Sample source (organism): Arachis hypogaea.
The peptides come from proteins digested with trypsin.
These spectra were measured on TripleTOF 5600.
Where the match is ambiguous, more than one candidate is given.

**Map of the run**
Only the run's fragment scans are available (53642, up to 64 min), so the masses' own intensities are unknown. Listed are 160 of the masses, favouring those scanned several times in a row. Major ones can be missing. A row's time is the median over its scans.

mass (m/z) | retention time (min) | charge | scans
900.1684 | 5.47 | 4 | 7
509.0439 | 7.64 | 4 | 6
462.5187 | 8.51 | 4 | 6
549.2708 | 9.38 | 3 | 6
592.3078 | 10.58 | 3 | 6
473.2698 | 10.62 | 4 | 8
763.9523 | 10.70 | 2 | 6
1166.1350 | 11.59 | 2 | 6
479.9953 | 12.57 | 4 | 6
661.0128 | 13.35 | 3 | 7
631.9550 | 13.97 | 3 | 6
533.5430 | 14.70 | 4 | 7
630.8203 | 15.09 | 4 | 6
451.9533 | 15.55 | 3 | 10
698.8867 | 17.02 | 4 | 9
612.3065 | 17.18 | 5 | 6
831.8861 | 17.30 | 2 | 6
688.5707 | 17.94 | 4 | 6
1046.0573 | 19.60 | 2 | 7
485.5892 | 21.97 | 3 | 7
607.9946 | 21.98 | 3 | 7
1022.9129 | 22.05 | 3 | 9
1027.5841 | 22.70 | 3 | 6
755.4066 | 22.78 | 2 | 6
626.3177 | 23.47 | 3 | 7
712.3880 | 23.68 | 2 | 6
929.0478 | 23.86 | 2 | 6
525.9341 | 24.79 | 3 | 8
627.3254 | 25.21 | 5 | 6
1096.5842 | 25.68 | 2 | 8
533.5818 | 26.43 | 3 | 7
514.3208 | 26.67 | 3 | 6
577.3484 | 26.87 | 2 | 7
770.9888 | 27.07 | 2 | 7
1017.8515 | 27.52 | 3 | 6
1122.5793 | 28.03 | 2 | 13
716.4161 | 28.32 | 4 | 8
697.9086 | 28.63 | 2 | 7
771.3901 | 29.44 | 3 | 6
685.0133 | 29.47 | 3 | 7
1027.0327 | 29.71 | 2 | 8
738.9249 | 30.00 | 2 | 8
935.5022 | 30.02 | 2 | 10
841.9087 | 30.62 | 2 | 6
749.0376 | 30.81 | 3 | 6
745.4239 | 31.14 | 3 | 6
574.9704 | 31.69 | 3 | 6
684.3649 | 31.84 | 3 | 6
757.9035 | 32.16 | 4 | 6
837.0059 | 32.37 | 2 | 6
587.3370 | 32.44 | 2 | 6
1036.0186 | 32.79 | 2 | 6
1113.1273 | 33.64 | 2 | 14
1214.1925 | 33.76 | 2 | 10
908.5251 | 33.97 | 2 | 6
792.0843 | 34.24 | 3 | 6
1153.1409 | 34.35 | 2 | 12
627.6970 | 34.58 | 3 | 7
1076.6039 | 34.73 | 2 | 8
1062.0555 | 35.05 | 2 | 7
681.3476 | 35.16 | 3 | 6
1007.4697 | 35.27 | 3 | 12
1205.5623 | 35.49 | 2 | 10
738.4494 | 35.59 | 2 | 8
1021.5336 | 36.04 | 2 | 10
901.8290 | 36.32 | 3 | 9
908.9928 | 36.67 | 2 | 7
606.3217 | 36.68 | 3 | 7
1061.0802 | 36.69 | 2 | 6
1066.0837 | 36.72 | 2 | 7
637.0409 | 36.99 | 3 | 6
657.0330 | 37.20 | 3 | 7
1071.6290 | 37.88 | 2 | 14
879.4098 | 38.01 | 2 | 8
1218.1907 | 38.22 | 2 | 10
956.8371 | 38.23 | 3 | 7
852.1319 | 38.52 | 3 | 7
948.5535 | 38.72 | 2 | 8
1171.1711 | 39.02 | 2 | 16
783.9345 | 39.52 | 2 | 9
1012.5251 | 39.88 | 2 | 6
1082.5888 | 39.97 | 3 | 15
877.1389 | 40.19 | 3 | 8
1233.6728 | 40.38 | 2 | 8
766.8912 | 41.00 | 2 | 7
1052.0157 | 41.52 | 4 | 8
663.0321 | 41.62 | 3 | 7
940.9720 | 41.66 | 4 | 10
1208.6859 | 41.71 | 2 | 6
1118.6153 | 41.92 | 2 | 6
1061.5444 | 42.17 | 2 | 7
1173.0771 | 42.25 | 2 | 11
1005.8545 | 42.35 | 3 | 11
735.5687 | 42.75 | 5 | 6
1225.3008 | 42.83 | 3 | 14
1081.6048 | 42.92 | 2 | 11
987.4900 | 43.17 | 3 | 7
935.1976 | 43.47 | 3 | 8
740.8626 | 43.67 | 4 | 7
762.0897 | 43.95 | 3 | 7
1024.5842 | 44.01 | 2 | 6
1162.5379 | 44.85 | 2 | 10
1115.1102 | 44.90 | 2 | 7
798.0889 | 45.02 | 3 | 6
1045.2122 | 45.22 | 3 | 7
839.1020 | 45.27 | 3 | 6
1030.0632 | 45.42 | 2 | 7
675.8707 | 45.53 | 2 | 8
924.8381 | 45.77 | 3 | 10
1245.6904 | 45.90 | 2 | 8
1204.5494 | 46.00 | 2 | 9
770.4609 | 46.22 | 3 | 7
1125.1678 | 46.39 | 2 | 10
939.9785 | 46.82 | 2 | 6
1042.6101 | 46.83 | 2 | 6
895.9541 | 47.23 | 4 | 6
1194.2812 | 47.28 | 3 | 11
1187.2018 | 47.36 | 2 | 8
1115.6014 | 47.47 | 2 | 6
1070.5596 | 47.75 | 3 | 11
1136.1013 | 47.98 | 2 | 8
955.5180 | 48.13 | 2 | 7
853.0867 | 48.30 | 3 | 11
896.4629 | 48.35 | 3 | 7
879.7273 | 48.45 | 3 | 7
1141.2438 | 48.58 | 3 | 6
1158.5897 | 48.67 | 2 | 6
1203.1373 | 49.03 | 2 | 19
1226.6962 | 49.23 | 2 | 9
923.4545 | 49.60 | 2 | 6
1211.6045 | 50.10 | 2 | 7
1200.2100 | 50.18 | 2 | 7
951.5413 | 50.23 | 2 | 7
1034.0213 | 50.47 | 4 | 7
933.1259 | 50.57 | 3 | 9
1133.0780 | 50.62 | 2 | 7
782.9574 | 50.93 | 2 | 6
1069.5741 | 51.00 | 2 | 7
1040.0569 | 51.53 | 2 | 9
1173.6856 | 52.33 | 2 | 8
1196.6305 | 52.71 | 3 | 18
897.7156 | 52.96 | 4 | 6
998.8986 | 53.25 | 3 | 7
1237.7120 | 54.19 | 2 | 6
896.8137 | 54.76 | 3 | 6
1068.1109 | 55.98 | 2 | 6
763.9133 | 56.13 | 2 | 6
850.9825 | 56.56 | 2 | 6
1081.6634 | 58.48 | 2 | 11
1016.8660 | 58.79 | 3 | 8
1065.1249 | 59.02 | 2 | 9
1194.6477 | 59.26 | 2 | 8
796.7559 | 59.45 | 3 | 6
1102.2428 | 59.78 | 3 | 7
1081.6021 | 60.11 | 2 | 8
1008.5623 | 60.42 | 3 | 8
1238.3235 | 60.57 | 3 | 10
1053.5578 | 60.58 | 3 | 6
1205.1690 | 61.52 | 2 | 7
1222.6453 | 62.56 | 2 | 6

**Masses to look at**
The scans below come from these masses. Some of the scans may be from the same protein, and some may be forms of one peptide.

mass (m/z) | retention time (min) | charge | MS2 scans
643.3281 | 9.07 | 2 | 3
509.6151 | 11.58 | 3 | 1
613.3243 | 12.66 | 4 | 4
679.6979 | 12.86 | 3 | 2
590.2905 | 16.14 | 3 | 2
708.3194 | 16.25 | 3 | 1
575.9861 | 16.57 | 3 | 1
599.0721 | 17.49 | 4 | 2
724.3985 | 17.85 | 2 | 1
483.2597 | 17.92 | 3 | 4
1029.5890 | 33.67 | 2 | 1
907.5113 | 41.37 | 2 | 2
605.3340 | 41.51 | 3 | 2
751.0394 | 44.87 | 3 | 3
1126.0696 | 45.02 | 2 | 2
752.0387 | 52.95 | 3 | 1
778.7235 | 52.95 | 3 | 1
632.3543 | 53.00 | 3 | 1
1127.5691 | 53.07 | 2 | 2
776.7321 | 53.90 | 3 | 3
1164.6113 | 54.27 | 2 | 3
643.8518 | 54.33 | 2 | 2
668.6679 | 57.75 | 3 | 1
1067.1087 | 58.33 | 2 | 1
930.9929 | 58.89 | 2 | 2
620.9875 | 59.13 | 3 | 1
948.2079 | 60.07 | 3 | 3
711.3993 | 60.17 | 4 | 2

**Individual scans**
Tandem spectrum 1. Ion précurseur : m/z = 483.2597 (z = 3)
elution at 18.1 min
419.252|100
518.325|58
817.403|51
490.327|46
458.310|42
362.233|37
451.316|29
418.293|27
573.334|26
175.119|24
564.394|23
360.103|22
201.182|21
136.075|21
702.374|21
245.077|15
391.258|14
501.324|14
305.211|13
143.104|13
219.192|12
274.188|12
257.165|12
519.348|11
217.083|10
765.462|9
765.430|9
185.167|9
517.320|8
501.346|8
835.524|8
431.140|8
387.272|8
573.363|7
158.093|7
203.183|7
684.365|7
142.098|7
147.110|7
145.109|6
Matched peaks: y1 175.119 | y2 274.188 | y3 387.272 | y4 458.310 | y5 573.334 | y6 702.374 | y7 817.403 | b1 362.233 | b2 419.252 | b3 518.325 | y1-NH3 158.093 | y2-NH3 257.165 | y6-H2O 684.365 | a2 391.258 | a3 490.327 | internal-DE-CO 217.083 | internal-DE 245.077 | internal-DED 360.103 | internal-DEDA 431.140 | whole tag 305.211
Top hit: [+304.2054]-GGVIDEDALVR 0.99
Source protein: D-3-phosphoglycerate dehydrogenase (Ahy_B09g099960, A0A444XV99)

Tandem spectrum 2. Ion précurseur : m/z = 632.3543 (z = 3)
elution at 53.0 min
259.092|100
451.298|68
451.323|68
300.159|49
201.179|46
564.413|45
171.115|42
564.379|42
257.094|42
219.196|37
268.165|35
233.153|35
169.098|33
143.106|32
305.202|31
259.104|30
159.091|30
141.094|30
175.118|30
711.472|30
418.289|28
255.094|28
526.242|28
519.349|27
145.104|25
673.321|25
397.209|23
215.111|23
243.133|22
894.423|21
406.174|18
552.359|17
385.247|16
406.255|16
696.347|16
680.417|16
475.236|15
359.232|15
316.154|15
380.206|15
Matched peaks: y1 451.323 | y2 564.413 | y3 711.472 | b2 171.115 | b3 300.159 | b7 680.417
Top hit: IGEIPAVEEFVFLK[+304.2054] 0.70 / something else 0.30
Source protein: D-3-phosphoglycerate dehydrogenase (Ahy_B09g099960, A0A444XV99), if the peptide is right

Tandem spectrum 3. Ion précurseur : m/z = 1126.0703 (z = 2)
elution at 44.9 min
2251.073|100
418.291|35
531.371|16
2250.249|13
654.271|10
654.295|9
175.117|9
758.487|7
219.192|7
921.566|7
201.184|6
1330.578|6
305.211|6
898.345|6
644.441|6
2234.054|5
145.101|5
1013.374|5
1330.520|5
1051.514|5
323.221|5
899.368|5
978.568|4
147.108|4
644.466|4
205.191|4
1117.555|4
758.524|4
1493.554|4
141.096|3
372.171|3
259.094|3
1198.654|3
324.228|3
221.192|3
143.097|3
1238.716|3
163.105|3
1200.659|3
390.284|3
Matched peaks: y1 175.117 | y5 654.295 | y7 898.345 | y8 1013.374 | y11 1330.578 | b1 418.291 | b2 531.371 | b3 644.466 | b5 921.566 | b6 978.568 | b8 1238.716 | precursor-NH3^2+ 1117.555 | whole tag 305.211
Top hit: [+304.2054]-LLLNYGFIDEDNSYDR 0.99
Source protein: Rubisco LSMT substrate-binding domain-containing protein (Ahy_A10g047206, A0A445B1W1)

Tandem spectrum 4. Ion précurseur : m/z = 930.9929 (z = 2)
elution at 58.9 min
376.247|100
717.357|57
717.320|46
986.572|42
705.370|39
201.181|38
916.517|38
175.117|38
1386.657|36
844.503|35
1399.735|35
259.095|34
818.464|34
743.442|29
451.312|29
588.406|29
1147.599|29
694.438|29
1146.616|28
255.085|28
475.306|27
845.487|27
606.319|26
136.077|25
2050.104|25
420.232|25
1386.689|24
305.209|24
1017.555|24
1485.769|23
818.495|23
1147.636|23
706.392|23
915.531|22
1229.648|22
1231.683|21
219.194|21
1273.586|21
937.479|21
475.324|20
Matched peaks: y1 175.117 | y10 1273.586 | y11 1386.657 | y12 1485.769 | b1 376.247 | b2 475.324 | b3 588.406 | b5 845.487 | imm Y 136.077 | whole tag 305.209
Top hit: [+304.2054]-AVLEQLADYFMTR 0.90
Source protein: Rubisco LSMT substrate-binding domain-containing protein (Ahy_A10g047206, A0A445B1W1)
Apparently also in the isolation window: [+304.2054]-DWVIQAELEGIENAATVQDLIR, charge 3, m/z 929.83; its peaks: b2 606.319 | y6 743.442 | b4 818.464 | b6 1017.555 | y11 1229.648

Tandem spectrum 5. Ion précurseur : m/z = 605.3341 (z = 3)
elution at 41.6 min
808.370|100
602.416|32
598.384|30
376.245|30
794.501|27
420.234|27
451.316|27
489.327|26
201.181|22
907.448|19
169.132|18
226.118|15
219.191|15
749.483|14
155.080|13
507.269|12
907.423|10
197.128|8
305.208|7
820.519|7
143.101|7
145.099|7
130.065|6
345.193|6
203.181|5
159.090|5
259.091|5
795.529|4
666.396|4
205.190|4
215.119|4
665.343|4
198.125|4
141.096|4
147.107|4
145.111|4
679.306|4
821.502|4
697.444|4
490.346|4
Matched peaks: y1 451.316 | y2 598.384 | y3 697.444 | y4 794.501 | b1 420.234 | b2 507.269 | b4 808.370 | b5 907.448 | a3 665.343 | internal-PV-CO 169.132 | internal-PV 197.128 | imm W 159.090 | whole tag 305.208
Top hit: [+304.2054]-DSWDVLPVFK[+304.2054] 0.99
Source protein: phosphoribosylformylglycinamidine cyclo-ligase (Ahy_B03g063715, A0A444ZXS9)

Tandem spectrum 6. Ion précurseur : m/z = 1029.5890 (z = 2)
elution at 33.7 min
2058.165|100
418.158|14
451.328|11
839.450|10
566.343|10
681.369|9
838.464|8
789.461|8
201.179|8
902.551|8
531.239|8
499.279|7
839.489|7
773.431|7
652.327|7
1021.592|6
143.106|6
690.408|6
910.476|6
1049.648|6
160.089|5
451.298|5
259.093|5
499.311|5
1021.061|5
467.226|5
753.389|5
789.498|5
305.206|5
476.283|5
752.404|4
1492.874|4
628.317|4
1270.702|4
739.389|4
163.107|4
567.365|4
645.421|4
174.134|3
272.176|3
Matched peaks: y2 566.343 | y3 681.369 | y4 752.404 | y5 839.450 | y6 910.476 | b2 476.283 | b4 690.408 | b5 789.461 | b6 902.551 | b7 1049.648 | precursor-NH3^2+ 1021.061 | precursor 2058.165
Top hit: [+304.2054]-GNTLVLFVASAN[+0.9840]DK[+304.2054] 0.99
Source protein: PsbP C-terminal domain-containing protein (Ahy_A10g047382, A0A445B2D4)

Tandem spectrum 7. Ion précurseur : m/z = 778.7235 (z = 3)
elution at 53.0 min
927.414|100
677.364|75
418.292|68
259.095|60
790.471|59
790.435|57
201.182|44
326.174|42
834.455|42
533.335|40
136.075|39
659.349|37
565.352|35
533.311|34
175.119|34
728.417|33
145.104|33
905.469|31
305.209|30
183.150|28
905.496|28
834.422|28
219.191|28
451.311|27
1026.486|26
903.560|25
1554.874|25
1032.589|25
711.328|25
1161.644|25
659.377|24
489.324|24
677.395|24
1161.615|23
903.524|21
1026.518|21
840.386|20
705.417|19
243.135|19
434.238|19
Matched peaks: y1 175.119 | y4 434.238 | y6 711.328 | y7 840.386 | y8 927.414 | y9 1026.486 | b1 418.292 | b4 677.364 | b5 790.471 | b6 903.560 | b7 1032.589 | b8 1161.644 | b4-H2O 659.377 | internal-LE 243.135 | internal-EE 259.095 | imm Y 136.075
Top hit: [+304.2054]-LDGSILEEFVSENYTASR 0.99
Source protein: a variant or close relative of Complex III subunit II (Ahy_B09g095018, A0A444XCR7)

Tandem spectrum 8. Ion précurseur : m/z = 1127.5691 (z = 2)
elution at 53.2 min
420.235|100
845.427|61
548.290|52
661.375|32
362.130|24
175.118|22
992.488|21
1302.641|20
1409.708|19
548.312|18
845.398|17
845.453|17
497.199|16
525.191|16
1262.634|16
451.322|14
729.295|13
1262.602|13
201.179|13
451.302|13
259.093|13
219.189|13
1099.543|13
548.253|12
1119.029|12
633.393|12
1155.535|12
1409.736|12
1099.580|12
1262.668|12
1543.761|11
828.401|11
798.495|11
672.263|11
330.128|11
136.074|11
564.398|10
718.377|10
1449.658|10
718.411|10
Matched peaks: y1 175.118 | y4 548.253 | y7 845.427 | y8 992.488 | y10 1302.641 | b1 420.235 | b2 548.290 | b3 661.375 | b4 718.411 | b7 1099.580 | b8 1262.634 | b9 1409.708 | y7-NH3 828.401 | y14-NH3^2+ 845.398 | a3 633.393 | imm Y 136.074
Top hit: [+304.2054]-DQIGSFFYFPSLNMQR 0.99
Source protein: Monocopper oxidase-like protein (Ahy_B01g053834, A0A445ASR0)

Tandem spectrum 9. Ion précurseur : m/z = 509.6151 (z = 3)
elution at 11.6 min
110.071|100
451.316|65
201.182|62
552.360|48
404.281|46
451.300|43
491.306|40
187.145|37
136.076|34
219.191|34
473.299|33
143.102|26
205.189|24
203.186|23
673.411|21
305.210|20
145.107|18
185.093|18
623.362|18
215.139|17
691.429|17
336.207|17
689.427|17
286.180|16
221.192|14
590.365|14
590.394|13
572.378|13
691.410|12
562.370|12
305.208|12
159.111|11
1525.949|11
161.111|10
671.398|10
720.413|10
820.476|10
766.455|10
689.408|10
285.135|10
Matched peaks: no assignments
Top hit: unknown

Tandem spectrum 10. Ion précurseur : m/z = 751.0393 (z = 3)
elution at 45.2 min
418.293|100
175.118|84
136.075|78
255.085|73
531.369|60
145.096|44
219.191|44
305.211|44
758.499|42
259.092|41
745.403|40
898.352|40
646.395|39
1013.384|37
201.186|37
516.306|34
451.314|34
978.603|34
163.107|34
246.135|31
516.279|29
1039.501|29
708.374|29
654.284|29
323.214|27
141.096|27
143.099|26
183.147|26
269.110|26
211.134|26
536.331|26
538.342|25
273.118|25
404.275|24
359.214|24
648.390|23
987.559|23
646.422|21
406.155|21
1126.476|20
Same neutral mass as scan 3, in a different charge state and at about the same time. Shared peaks include scan 3's b1, y1, y5, y7 and y8.
Matched peaks: y1 175.118 | y5 654.284 | y7 898.352 | y8 1013.384 | y9 1126.476 | b1 418.293 | b4 758.499 | b6 978.603 | y2-NH3 273.118 | imm Y 136.075 | whole tag 305.211
Top hit: [+304.2054]-LLLNYGFIDEDNSYDR 0.99
Source protein: Rubisco LSMT substrate-binding domain-containing protein (Ahy_A10g047206, A0A445B1W1)

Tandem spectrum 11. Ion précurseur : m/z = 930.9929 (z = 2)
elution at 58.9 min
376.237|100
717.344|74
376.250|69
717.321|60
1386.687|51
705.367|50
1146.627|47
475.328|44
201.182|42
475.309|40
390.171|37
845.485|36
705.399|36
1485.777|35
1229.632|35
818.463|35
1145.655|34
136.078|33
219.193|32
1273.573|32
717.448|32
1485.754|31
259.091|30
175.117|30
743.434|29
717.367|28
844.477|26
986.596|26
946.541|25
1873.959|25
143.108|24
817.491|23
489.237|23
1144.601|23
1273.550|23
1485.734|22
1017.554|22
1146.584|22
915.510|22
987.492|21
The same precursor as scan 4 and at about the same time. Recurring here: scan 4's b1, y1, y10 and y11.
Matched peaks: y1 175.117 | y5 717.344 | y10 1273.573 | y11 1386.687 | y12 1485.734 | b1 376.250 | b2 475.309 | b4 717.448 | imm Y 136.078
Top hit: [+304.2054]-AVLEQLADYFMTR 0.99
Source protein: Rubisco LSMT substrate-binding domain-containing protein (Ahy_A10g047206, A0A445B1W1)

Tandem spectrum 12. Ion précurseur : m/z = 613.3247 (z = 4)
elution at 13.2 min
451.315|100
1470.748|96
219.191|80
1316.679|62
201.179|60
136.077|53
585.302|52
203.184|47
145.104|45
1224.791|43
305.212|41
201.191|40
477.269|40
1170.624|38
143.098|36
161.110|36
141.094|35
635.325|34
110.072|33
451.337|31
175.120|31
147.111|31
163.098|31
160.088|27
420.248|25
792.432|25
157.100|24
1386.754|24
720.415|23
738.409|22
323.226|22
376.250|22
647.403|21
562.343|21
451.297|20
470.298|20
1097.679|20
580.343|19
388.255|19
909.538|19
Matched peaks: y1 451.315 | b3^2+ 470.298 | b5^2+ 585.302 | b6 1316.679 | b8 1470.748 | b9^2+ 792.432 | y2-H2O 562.343 | y4-H2O 720.415 | whole tag 305.212
Top hit: [+304.2054]-SK[+304.2054]DDDFPGIEGTEK[+304.2054] 0.75 / something else 0.25
Source protein: Rhodanese domain-containing protein (Ahy_A02g006733, A0A445EAR5), if the peptide is right

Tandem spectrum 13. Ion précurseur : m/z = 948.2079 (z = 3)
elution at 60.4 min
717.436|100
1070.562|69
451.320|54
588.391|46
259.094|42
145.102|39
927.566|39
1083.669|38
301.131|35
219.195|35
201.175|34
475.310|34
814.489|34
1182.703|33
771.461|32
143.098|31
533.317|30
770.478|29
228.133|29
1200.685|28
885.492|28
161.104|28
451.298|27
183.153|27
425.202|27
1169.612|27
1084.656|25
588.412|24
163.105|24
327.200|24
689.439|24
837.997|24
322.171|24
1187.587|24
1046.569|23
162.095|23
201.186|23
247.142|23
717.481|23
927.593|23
Matched peaks: y1 451.320 | y4 770.478 | y5 885.492 | y7 1070.562 | b2 475.310 | b3 588.412 | b4 717.436 | b5 814.489 | b6 927.593 | b9 1200.685 | b9-H2O 1182.703 | internal-VNL 327.200
Top hit: [+304.2054]-GLIEPISSVFVNLVNADFTAK[+304.2054] 0.90
Source protein: D-3-phosphoglycerate dehydrogenase (Ahy_B09g099960, A0A444XV99)

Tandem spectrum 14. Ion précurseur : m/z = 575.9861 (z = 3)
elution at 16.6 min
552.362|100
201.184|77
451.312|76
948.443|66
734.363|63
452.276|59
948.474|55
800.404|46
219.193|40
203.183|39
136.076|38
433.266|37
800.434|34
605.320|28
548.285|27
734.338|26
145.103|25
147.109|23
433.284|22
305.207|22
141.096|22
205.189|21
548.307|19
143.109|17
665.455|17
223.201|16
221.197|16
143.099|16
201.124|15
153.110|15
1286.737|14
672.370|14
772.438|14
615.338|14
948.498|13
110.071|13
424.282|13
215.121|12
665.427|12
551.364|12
Matched peaks: y1 451.312 | y2 552.362 | y3 665.455 | b1 433.266 | b2 548.307 | b3 605.320 | b4 734.363 | b6 948.443
Top hit: [+304.2054]-QDGEVDILTK[+304.2054] 0.99
Source protein: Signal peptidase complex catalytic subunit SEC11 (Ahy_B09g094716, A0A444XC16)

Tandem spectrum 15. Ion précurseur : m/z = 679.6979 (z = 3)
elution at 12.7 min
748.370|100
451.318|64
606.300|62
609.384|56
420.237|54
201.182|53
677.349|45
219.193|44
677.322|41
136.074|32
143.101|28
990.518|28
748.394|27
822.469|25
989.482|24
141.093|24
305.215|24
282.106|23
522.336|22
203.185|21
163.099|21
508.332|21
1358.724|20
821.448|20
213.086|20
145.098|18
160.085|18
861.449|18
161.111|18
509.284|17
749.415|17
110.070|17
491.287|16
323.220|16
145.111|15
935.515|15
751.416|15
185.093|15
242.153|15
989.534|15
Matched peaks: y1 451.318 | y5 935.515 | b6 989.534 | y9-H2O 1358.724 | whole tag 305.215
Top hit: [+304.2054]-LENAQELNPSWK[+304.2054] 0.35 / [+304.2054]-DASLRDLRASSGDLTR 0.05 / something else 0.60
Source protein: Acid beta-fructofuranosidase (DS421_19g642810, A0A6B9V4N4), if the peptide is right

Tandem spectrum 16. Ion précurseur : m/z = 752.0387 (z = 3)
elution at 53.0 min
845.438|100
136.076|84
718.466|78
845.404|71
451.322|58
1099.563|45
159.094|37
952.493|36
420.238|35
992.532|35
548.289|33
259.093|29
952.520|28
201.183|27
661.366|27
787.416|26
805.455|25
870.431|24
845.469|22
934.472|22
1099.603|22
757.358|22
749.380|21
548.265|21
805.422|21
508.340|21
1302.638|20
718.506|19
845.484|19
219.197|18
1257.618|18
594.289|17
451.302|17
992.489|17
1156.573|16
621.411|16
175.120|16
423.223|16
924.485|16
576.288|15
The same neutral mass as scan 8, in a different charge state and at about the same time. Recurring here: that scan's b1, b2, b7, y1, y4, y7, y8 and y10.
Matched peaks: y1 175.120 | y4 548.265 | y7 845.438 | y7^2+ 423.223 | y8 992.489 | y10 1302.638 | b1 420.238 | b2 548.289 | b5 805.422 | b6 952.493 | b7 1099.563 | y14-NH3^2+ 845.404 | b5-H2O 787.416 | imm Y 136.076
Top hit: [+304.2054]-DQIGSFFYFPSLNMQR 0.99
Source protein: Monocopper oxidase-like protein (Ahy_B01g053834, A0A445ASR0)

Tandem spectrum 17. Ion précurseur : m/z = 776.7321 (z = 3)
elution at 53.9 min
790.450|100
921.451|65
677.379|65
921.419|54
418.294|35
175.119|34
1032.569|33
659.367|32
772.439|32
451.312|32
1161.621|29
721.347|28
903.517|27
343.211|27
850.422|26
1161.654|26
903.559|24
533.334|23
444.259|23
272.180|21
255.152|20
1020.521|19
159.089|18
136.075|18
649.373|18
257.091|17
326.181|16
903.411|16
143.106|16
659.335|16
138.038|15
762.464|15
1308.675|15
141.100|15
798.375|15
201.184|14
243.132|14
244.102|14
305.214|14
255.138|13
Matched peaks: y1 175.119 | y3 343.211 | y4 444.259 | y7 850.422 | y8 921.451 | y9 1020.521 | b1 418.294 | b4 677.379 | b5 790.450 | b6 903.559 | b7 1032.569 | b8 1161.621 | b9 1308.675 | y3-NH3 326.181 | b4-H2O 659.367 | b5-H2O 772.439 | a5 762.464 | internal-LE 243.132 | imm Y 136.075 | whole tag 305.214
Top hit: [+304.2054]-LDGSILEEFVAENYTAPR 0.99
Source protein: Complex III subunit II (Ahy_B09g095018, A0A444XCR7)

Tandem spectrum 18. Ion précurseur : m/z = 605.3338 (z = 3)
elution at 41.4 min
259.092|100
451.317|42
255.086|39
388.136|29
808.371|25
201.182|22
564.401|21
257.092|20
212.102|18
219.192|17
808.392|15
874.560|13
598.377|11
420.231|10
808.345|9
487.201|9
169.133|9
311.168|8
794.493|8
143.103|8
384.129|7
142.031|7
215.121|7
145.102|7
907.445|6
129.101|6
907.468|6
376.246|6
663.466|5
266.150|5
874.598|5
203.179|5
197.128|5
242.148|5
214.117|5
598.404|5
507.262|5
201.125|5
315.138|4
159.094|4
Same precursor as scan 5 and at about the same time. Recurring here: scan 5's b1, b2, b4, b5, y1, y2 and y4.
Matched peaks: y1 451.317 | y2 598.377 | y4 794.493 | b1 420.231 | b2 507.262 | b4 808.371 | b5 907.445 | imm W 159.094
Top hit: [+304.2054]-DSWDVLPVFK[+304.2054] 0.99
Source protein: phosphoribosylformylglycinamidine cyclo-ligase (Ahy_B03g063715, A0A444ZXS9)

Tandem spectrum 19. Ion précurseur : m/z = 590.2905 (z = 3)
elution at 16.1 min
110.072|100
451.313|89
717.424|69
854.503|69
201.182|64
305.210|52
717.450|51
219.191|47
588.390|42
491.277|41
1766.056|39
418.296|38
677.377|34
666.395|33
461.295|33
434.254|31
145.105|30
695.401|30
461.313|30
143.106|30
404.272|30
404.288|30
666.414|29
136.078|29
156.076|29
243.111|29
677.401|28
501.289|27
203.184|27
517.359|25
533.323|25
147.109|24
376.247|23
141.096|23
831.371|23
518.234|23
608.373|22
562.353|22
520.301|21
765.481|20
Matched peaks: no assignments
Top hit: no peptide assigned

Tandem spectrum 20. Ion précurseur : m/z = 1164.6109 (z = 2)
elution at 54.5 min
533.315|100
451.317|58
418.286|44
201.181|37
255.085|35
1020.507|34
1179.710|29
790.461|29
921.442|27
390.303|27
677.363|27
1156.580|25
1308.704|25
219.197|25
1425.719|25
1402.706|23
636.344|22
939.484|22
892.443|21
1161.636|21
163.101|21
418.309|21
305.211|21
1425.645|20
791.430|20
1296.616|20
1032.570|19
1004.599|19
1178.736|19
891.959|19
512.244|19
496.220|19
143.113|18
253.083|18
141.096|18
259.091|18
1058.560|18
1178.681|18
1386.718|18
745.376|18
Same neutral mass as scan 17, at another charge. Shared peaks include scan 17's b5, b7, b8, y8 and y9.
Matched peaks: y8 921.442 | y9 1020.507 | y11 1296.616 | y12 1425.645 | b2 533.315 | b5 790.461 | b7 1032.570 | b8 1161.636 | b9 1308.704 | a1 390.303 | whole tag 305.211
Top hit: [+304.2054]-LDGSILEEFVAENYTAPR 0.90
Source protein: Complex III subunit II (Ahy_B09g095018, A0A444XCR7)

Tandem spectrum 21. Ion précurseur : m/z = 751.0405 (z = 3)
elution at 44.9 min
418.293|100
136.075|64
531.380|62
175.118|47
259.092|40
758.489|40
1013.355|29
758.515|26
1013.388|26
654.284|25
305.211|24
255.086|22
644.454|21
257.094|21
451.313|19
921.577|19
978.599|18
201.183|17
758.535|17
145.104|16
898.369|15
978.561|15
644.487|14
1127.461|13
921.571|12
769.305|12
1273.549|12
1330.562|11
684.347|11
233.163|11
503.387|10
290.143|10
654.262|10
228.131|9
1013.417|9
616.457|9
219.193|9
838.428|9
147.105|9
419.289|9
The same precursor as scan 10 and at about the same time. Recurring here: that scan's b1, b4, b6, y1, y5, y7 and y8.
Matched peaks: y1 175.118 | y2 290.143 | y5 654.284 | y6 769.305 | y7 898.369 | y8 1013.388 | y10 1273.549 | y11 1330.562 | b1 418.293 | b2 531.380 | b3 644.454 | b4 758.515 | b5 921.571 | b6 978.599 | a2 503.387 | imm Y 136.075 | whole tag 305.211
Top hit: [+304.2054]-LLLNYGFIDEDNSYDR 0.99
Source protein: Rubisco LSMT substrate-binding domain-containing protein (Ahy_A10g047206, A0A445B1W1)

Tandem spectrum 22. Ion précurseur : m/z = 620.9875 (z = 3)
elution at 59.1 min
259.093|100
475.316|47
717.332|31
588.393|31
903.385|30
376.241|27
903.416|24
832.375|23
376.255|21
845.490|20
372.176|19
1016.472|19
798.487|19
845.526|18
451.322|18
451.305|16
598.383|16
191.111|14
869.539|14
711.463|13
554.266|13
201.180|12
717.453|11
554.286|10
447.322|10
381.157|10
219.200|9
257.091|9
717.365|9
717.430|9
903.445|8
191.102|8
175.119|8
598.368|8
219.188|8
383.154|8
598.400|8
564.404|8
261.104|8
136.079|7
Same neutral mass as scan 4, in a different charge state and at about the same time. Shared peaks include scan 4's b1, b2, b3, b5 and y1.
Matched peaks: y1 175.119 | y4 554.266 | y5 717.332 | y6 832.375 | y7 903.416 | y8 1016.472 | b1 376.255 | b2 475.316 | b3 588.393 | b4 717.453 | b5 845.490 | a2 447.322
Top hit: [+304.2054]-AVLEQLADYFMTR 0.99
Source protein: Rubisco LSMT substrate-binding domain-containing protein (Ahy_A10g047206, A0A445B1W1)

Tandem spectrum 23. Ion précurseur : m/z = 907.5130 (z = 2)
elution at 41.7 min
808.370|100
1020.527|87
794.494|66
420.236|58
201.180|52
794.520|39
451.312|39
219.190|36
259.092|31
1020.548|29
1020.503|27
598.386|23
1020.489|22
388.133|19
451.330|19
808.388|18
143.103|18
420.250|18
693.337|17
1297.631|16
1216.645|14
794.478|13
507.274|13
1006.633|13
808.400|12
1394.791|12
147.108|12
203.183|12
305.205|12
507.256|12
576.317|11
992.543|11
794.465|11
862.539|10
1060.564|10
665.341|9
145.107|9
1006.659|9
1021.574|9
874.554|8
Same neutral mass as scan 5, at another charge and at about the same time. Shared peaks include that scan's b1, b2, b4, y1, y2 and y4.
Matched peaks: y1 451.312 | y2 598.386 | y4 794.520 | y6 1006.659 | y9 1394.791 | b1 420.236 | b2 507.274 | b4 808.370 | b6 1020.527 | b8 1216.645
Top hit: [+304.2054]-DSWDVLPVFK[+304.2054] 0.99
Source protein: phosphoribosylformylglycinamidine cyclo-ligase (Ahy_B03g063715, A0A444ZXS9)

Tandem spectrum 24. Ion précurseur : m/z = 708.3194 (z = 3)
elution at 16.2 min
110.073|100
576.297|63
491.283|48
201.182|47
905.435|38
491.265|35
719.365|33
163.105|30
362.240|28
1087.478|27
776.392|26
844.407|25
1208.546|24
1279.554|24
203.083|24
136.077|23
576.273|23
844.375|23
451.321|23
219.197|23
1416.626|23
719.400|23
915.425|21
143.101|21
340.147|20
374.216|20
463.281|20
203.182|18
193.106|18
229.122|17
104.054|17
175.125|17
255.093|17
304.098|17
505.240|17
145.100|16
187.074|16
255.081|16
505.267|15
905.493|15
Matched peaks: y3 374.216 | y5 576.297 | y7 844.407 | y8 915.425 | y10 1087.478 | b1 362.240 | b2 491.283 | b4 719.400 | b6 905.435 | b9 1208.546 | b10 1279.554 | b11 1416.626 | a2 463.281 | internal-GE 187.074 | internal-MGD 304.098 | internal-AHM 340.147 | imm M 104.054 | imm H 110.073
Top hit: [+304.2054]-GELDGEMGDAHMAMQAR 0.99
Source protein: RecA family profile 2 domain-containing protein (Ahy_B03g065513, A0A445A1U5)

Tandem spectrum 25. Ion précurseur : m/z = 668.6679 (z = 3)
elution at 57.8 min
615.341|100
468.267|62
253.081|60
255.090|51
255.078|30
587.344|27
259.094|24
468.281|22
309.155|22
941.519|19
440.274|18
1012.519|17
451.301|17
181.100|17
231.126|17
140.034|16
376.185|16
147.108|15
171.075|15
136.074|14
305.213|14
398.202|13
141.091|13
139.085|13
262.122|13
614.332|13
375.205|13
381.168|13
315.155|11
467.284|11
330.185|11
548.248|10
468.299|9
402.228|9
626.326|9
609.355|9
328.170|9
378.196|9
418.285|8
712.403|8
Matched peaks: no assignments
Top hit: no confident match

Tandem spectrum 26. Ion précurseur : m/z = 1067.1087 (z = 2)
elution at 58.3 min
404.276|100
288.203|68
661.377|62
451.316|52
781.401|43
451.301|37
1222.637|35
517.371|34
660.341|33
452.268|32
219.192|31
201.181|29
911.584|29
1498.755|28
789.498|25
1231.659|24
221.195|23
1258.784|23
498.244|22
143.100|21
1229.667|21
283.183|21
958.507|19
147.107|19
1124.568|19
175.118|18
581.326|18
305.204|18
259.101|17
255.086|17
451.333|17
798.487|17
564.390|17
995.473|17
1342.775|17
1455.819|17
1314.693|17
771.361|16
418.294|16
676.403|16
Matched peaks: y1 451.316 | y4 798.487 | y5 911.584 | b2 581.326 | b4 781.401 | b8 1222.637 | b10 1498.755
Top hit: [+304.2054]-FEAEVDQVLYALK[+304.2054] 0.99
Source protein: Uncharacterized protein (Ahy_A05g024969, A0A445D806)

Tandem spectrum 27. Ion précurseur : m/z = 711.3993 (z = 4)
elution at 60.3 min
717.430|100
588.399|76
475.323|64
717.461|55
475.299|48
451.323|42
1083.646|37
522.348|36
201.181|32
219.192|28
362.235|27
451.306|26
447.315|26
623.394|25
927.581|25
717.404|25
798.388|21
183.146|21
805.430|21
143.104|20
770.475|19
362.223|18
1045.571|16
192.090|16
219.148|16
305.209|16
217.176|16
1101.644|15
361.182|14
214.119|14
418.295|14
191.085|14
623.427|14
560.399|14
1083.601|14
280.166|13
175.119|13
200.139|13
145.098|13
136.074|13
The same neutral mass as scan 13, in a different charge state and at about the same time. The peaks in common include scan 13's b3, b4, b6, y1 and y4.
Matched peaks: y1 451.323 | y2 522.348 | y3 623.394 | y4 770.475 | b1 362.235 | b2 475.323 | b3 588.399 | b4 717.430 | b6 927.581 | b8 1101.644 | b8-H2O 1083.646 | a2 447.315 | a3 560.399 | internal-VN 214.119
Top hit: [+304.2054]-GLIEPISSVFVNLVNADFTAK[+304.2054] 0.99
Source protein: D-3-phosphoglycerate dehydrogenase (Ahy_B09g099960, A0A444XV99)

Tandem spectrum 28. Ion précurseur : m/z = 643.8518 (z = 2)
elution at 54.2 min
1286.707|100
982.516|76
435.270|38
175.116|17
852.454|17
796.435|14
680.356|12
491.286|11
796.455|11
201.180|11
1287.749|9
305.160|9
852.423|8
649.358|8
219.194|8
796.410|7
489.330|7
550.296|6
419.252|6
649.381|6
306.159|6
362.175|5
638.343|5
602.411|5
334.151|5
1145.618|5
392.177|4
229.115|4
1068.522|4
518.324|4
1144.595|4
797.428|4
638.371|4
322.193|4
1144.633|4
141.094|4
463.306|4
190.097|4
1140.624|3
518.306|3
Matched peaks: y1 175.116 | y2 322.193 | y3 435.270 | y4 550.296 | y5 649.358 | y6 796.435 | b1 491.286 | b2 638.371 | b4 852.454 | y2-NH3 305.160 | precursor 1286.707
Top hit: [+304.2054]-WFVDIFR 0.99
Source protein: ACT domain-containing protein (Ahy_A03g010705, A0A445DN93)

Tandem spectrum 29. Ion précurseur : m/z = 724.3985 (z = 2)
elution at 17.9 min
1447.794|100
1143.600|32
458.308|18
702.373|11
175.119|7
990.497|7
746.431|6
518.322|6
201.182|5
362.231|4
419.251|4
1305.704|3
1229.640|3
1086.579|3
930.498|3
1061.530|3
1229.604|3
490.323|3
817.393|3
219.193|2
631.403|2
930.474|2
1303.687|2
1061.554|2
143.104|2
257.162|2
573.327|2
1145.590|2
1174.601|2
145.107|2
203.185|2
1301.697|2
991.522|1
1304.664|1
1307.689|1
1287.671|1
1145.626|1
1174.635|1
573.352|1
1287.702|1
Same neutral mass as scan 1, at another charge and at about the same time. Recurring here: that scan's b1, b2, b3, y1, y4, y5, y6 and y7.
Matched peaks: y1 175.119 | y4 458.308 | y5 573.327 | y6 702.373 | y7 817.393 | y8 930.498 | y10 1086.579 | b1 362.231 | b2 419.251 | b3 518.322 | b4 631.403 | b5 746.431 | b7 990.497 | b8 1061.530 | b9 1174.635 | y2-NH3 257.162 | a3 490.323 | precursor 1447.794
Top hit: [+304.2054]-GGVIDEDALVR 0.99
Source protein: D-3-phosphoglycerate dehydrogenase (Ahy_B09g099960, A0A444XV99)

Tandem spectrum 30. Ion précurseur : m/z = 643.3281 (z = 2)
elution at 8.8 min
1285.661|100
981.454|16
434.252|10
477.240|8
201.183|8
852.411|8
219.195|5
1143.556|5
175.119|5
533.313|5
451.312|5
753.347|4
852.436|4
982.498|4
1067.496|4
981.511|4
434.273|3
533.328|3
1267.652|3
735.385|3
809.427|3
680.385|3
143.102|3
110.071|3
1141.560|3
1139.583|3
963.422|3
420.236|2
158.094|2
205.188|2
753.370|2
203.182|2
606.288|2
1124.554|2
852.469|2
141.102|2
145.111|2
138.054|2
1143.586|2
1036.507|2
Matched peaks: y1 175.119 | y5 477.240 | y6 606.288 | y7 753.347 | y8 852.411 | b1 434.252 | b2 533.328 | b3 680.385 | b4 809.427 | y1-NH3 158.094 | b7-H2O 1036.507 | precursor 1285.661
Top hit: [+304.2054]-EVFESSAGR 0.99
Source protein: D-3-phosphoglycerate dehydrogenase (Ahy_B09g099960, A0A444XV99)

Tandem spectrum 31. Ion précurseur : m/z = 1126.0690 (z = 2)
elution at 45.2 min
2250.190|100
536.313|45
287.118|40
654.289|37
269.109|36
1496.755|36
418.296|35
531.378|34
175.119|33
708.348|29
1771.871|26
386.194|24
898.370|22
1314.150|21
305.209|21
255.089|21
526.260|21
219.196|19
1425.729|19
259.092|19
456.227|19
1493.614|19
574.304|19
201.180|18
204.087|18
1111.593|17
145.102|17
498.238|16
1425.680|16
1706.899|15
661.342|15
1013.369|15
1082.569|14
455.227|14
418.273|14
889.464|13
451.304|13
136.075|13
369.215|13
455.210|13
The same precursor as scan 3 and at about the same time. Shared peaks include scan 3's b1, b2, y1, y5 and y8.
Matched peaks: y1 175.119 | y5 654.289 | y7 898.370 | y8 1013.369 | y12 1493.614 | b1 418.296 | b2 531.378 | imm Y 136.075
Top hit: [+304.2054]-LLLNYGFIDEDNSYDR 0.90
Source protein: Rubisco LSMT substrate-binding domain-containing protein (Ahy_A10g047206, A0A445B1W1)

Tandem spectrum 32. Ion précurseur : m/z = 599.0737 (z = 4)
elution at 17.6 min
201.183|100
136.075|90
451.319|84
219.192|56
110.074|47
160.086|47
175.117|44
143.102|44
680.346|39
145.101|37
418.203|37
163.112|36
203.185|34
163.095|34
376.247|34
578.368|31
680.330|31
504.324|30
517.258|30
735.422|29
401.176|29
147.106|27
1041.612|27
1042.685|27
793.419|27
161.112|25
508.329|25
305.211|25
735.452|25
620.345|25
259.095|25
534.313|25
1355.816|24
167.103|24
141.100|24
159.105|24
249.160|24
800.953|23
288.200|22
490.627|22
Matched peaks: y1 175.117 | y4 418.203 | y6 680.330 | y7 793.419 | b5^2+ 578.368 | b7 1355.816 | b8^2+ 735.452 | b8^3+ 490.627 | b9^2+ 800.953 | b9^3+ 534.313 | y4-NH3 401.176 | imm H 110.074 | imm Y 136.075 | whole tag 305.211
Top hit: [+304.2054]-K[+304.2054]APHLAENMIYVAGDR 0.90
Source protein: Glycerol-3-phosphate acyltransferase, chloroplastic (Ahy_Scaffold1g107403, A0A444WVR5)

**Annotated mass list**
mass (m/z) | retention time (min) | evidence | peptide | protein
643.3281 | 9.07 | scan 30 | [+304.2054]-EVFESSAGR | D-3-phosphoglycerate dehydrogenase (A0A444XV99)
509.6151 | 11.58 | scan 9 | not assigned | -
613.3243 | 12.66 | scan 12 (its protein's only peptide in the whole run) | [+304.2054]-SK[+304.2054]DDDFPGIEGTEK[+304.2054] (uncertain) | Rhodanese domain-containing protein (A0A445EAR5), if the peptide is right (rests on one peptide)
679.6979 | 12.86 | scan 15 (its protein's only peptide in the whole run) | [+304.2054]-LENAQELNPSWK[+304.2054] (only a guess) | Acid beta-fructofuranosidase (A0A6B9V4N4), if the peptide is right (rests on one peptide)
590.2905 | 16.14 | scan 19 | not assigned | -
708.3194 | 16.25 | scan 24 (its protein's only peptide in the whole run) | [+304.2054]-GELDGEMGDAHMAMQAR | RecA family profile 2 domain-containing protein (A0A445A1U5) (rests on one peptide)
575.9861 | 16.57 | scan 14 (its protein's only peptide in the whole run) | [+304.2054]-QDGEVDILTK[+304.2054] | Signal peptidase complex catalytic subunit SEC11 (A0A444XC16) (rests on one peptide)
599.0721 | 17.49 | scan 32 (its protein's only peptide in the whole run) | [+304.2054]-K[+304.2054]APHLAENMIYVAGDR | Glycerol-3-phosphate acyltransferase, chloroplastic (A0A444WVR5) (rests on one peptide)
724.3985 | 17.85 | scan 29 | [+304.2054]-GGVIDEDALVR | D-3-phosphoglycerate dehydrogenase (A0A444XV99)
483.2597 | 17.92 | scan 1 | [+304.2054]-GGVIDEDALVR | D-3-phosphoglycerate dehydrogenase (A0A444XV99)
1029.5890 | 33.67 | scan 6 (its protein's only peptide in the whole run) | [+304.2054]-GNTLVLFVASAN[+0.9840]DK[+304.2054] | PsbP C-terminal domain-containing protein (A0A445B2D4) (rests on one peptide)
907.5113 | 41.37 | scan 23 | [+304.2054]-DSWDVLPVFK[+304.2054] | phosphoribosylformylglycinamidine cyclo-ligase (A0A444ZXS9)
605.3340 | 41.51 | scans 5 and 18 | [+304.2054]-DSWDVLPVFK[+304.2054] | phosphoribosylformylglycinamidine cyclo-ligase (A0A444ZXS9)
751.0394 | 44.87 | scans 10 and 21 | [+304.2054]-LLLNYGFIDEDNSYDR | Rubisco LSMT substrate-binding domain-containing protein (A0A445B1W1)
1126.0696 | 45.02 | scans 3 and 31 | [+304.2054]-LLLNYGFIDEDNSYDR | Rubisco LSMT substrate-binding domain-containing protein (A0A445B1W1)
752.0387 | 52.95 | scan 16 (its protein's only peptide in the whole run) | [+304.2054]-DQIGSFFYFPSLNMQR | Monocopper oxidase-like protein (A0A445ASR0) (rests on one peptide)
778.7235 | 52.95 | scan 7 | [+304.2054]-LDGSILEEFVSENYTASR | a variant or close relative of Complex III subunit II (A0A444XCR7)
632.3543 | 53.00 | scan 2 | IGEIPAVEEFVFLK[+304.2054] (uncertain) | D-3-phosphoglycerate dehydrogenase (A0A444XV99), if the peptide is right
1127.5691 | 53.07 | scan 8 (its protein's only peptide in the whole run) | [+304.2054]-DQIGSFFYFPSLNMQR | Monocopper oxidase-like protein (A0A445ASR0) (rests on one peptide)
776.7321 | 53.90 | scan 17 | [+304.2054]-LDGSILEEFVAENYTAPR | Complex III subunit II (A0A444XCR7)
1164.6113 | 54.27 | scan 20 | [+304.2054]-LDGSILEEFVAENYTAPR | Complex III subunit II (A0A444XCR7)
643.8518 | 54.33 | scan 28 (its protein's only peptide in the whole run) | [+304.2054]-WFVDIFR | ACT domain-containing protein (A0A445DN93) (rests on one peptide)
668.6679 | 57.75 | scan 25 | not assigned | -
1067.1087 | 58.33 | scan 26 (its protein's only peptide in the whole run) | [+304.2054]-FEAEVDQVLYALK[+304.2054] | Uncharacterized protein (A0A445D806) (rests on one peptide)
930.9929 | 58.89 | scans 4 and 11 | [+304.2054]-AVLEQLADYFMTR | Rubisco LSMT substrate-binding domain-containing protein (A0A445B1W1)
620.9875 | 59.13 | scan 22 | [+304.2054]-AVLEQLADYFMTR | Rubisco LSMT substrate-binding domain-containing protein (A0A445B1W1)
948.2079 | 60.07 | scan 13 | [+304.2054]-GLIEPISSVFVNLVNADFTAK[+304.2054] | D-3-phosphoglycerate dehydrogenase (A0A444XV99)
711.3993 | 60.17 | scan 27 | [+304.2054]-GLIEPISSVFVNLVNADFTAK[+304.2054] | D-3-phosphoglycerate dehydrogenase (A0A444XV99)

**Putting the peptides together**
- Scans 1, 13, 27, 29 and 30: 3 peptides of D-3-phosphoglycerate dehydrogenase (Ahy_B09g099960, A0A444XV99). These scans cover residues 112-120, 288-298 and 433-453 of its 599 residues. Scan 2 may belong here too.
- Scans 3, 4, 10, 11, 21, 22 and 31: 2 peptides of Rubisco LSMT substrate-binding domain-containing protein (Ahy_A10g047206, A0A445B1W1). These scans cover residues 381-396 and 477-489 of its 558 residues.
- Scans 7, 17 and 20: 2 peptides of Complex III subunit II (Ahy_B09g095018, A0A444XCR7) or of its close relatives.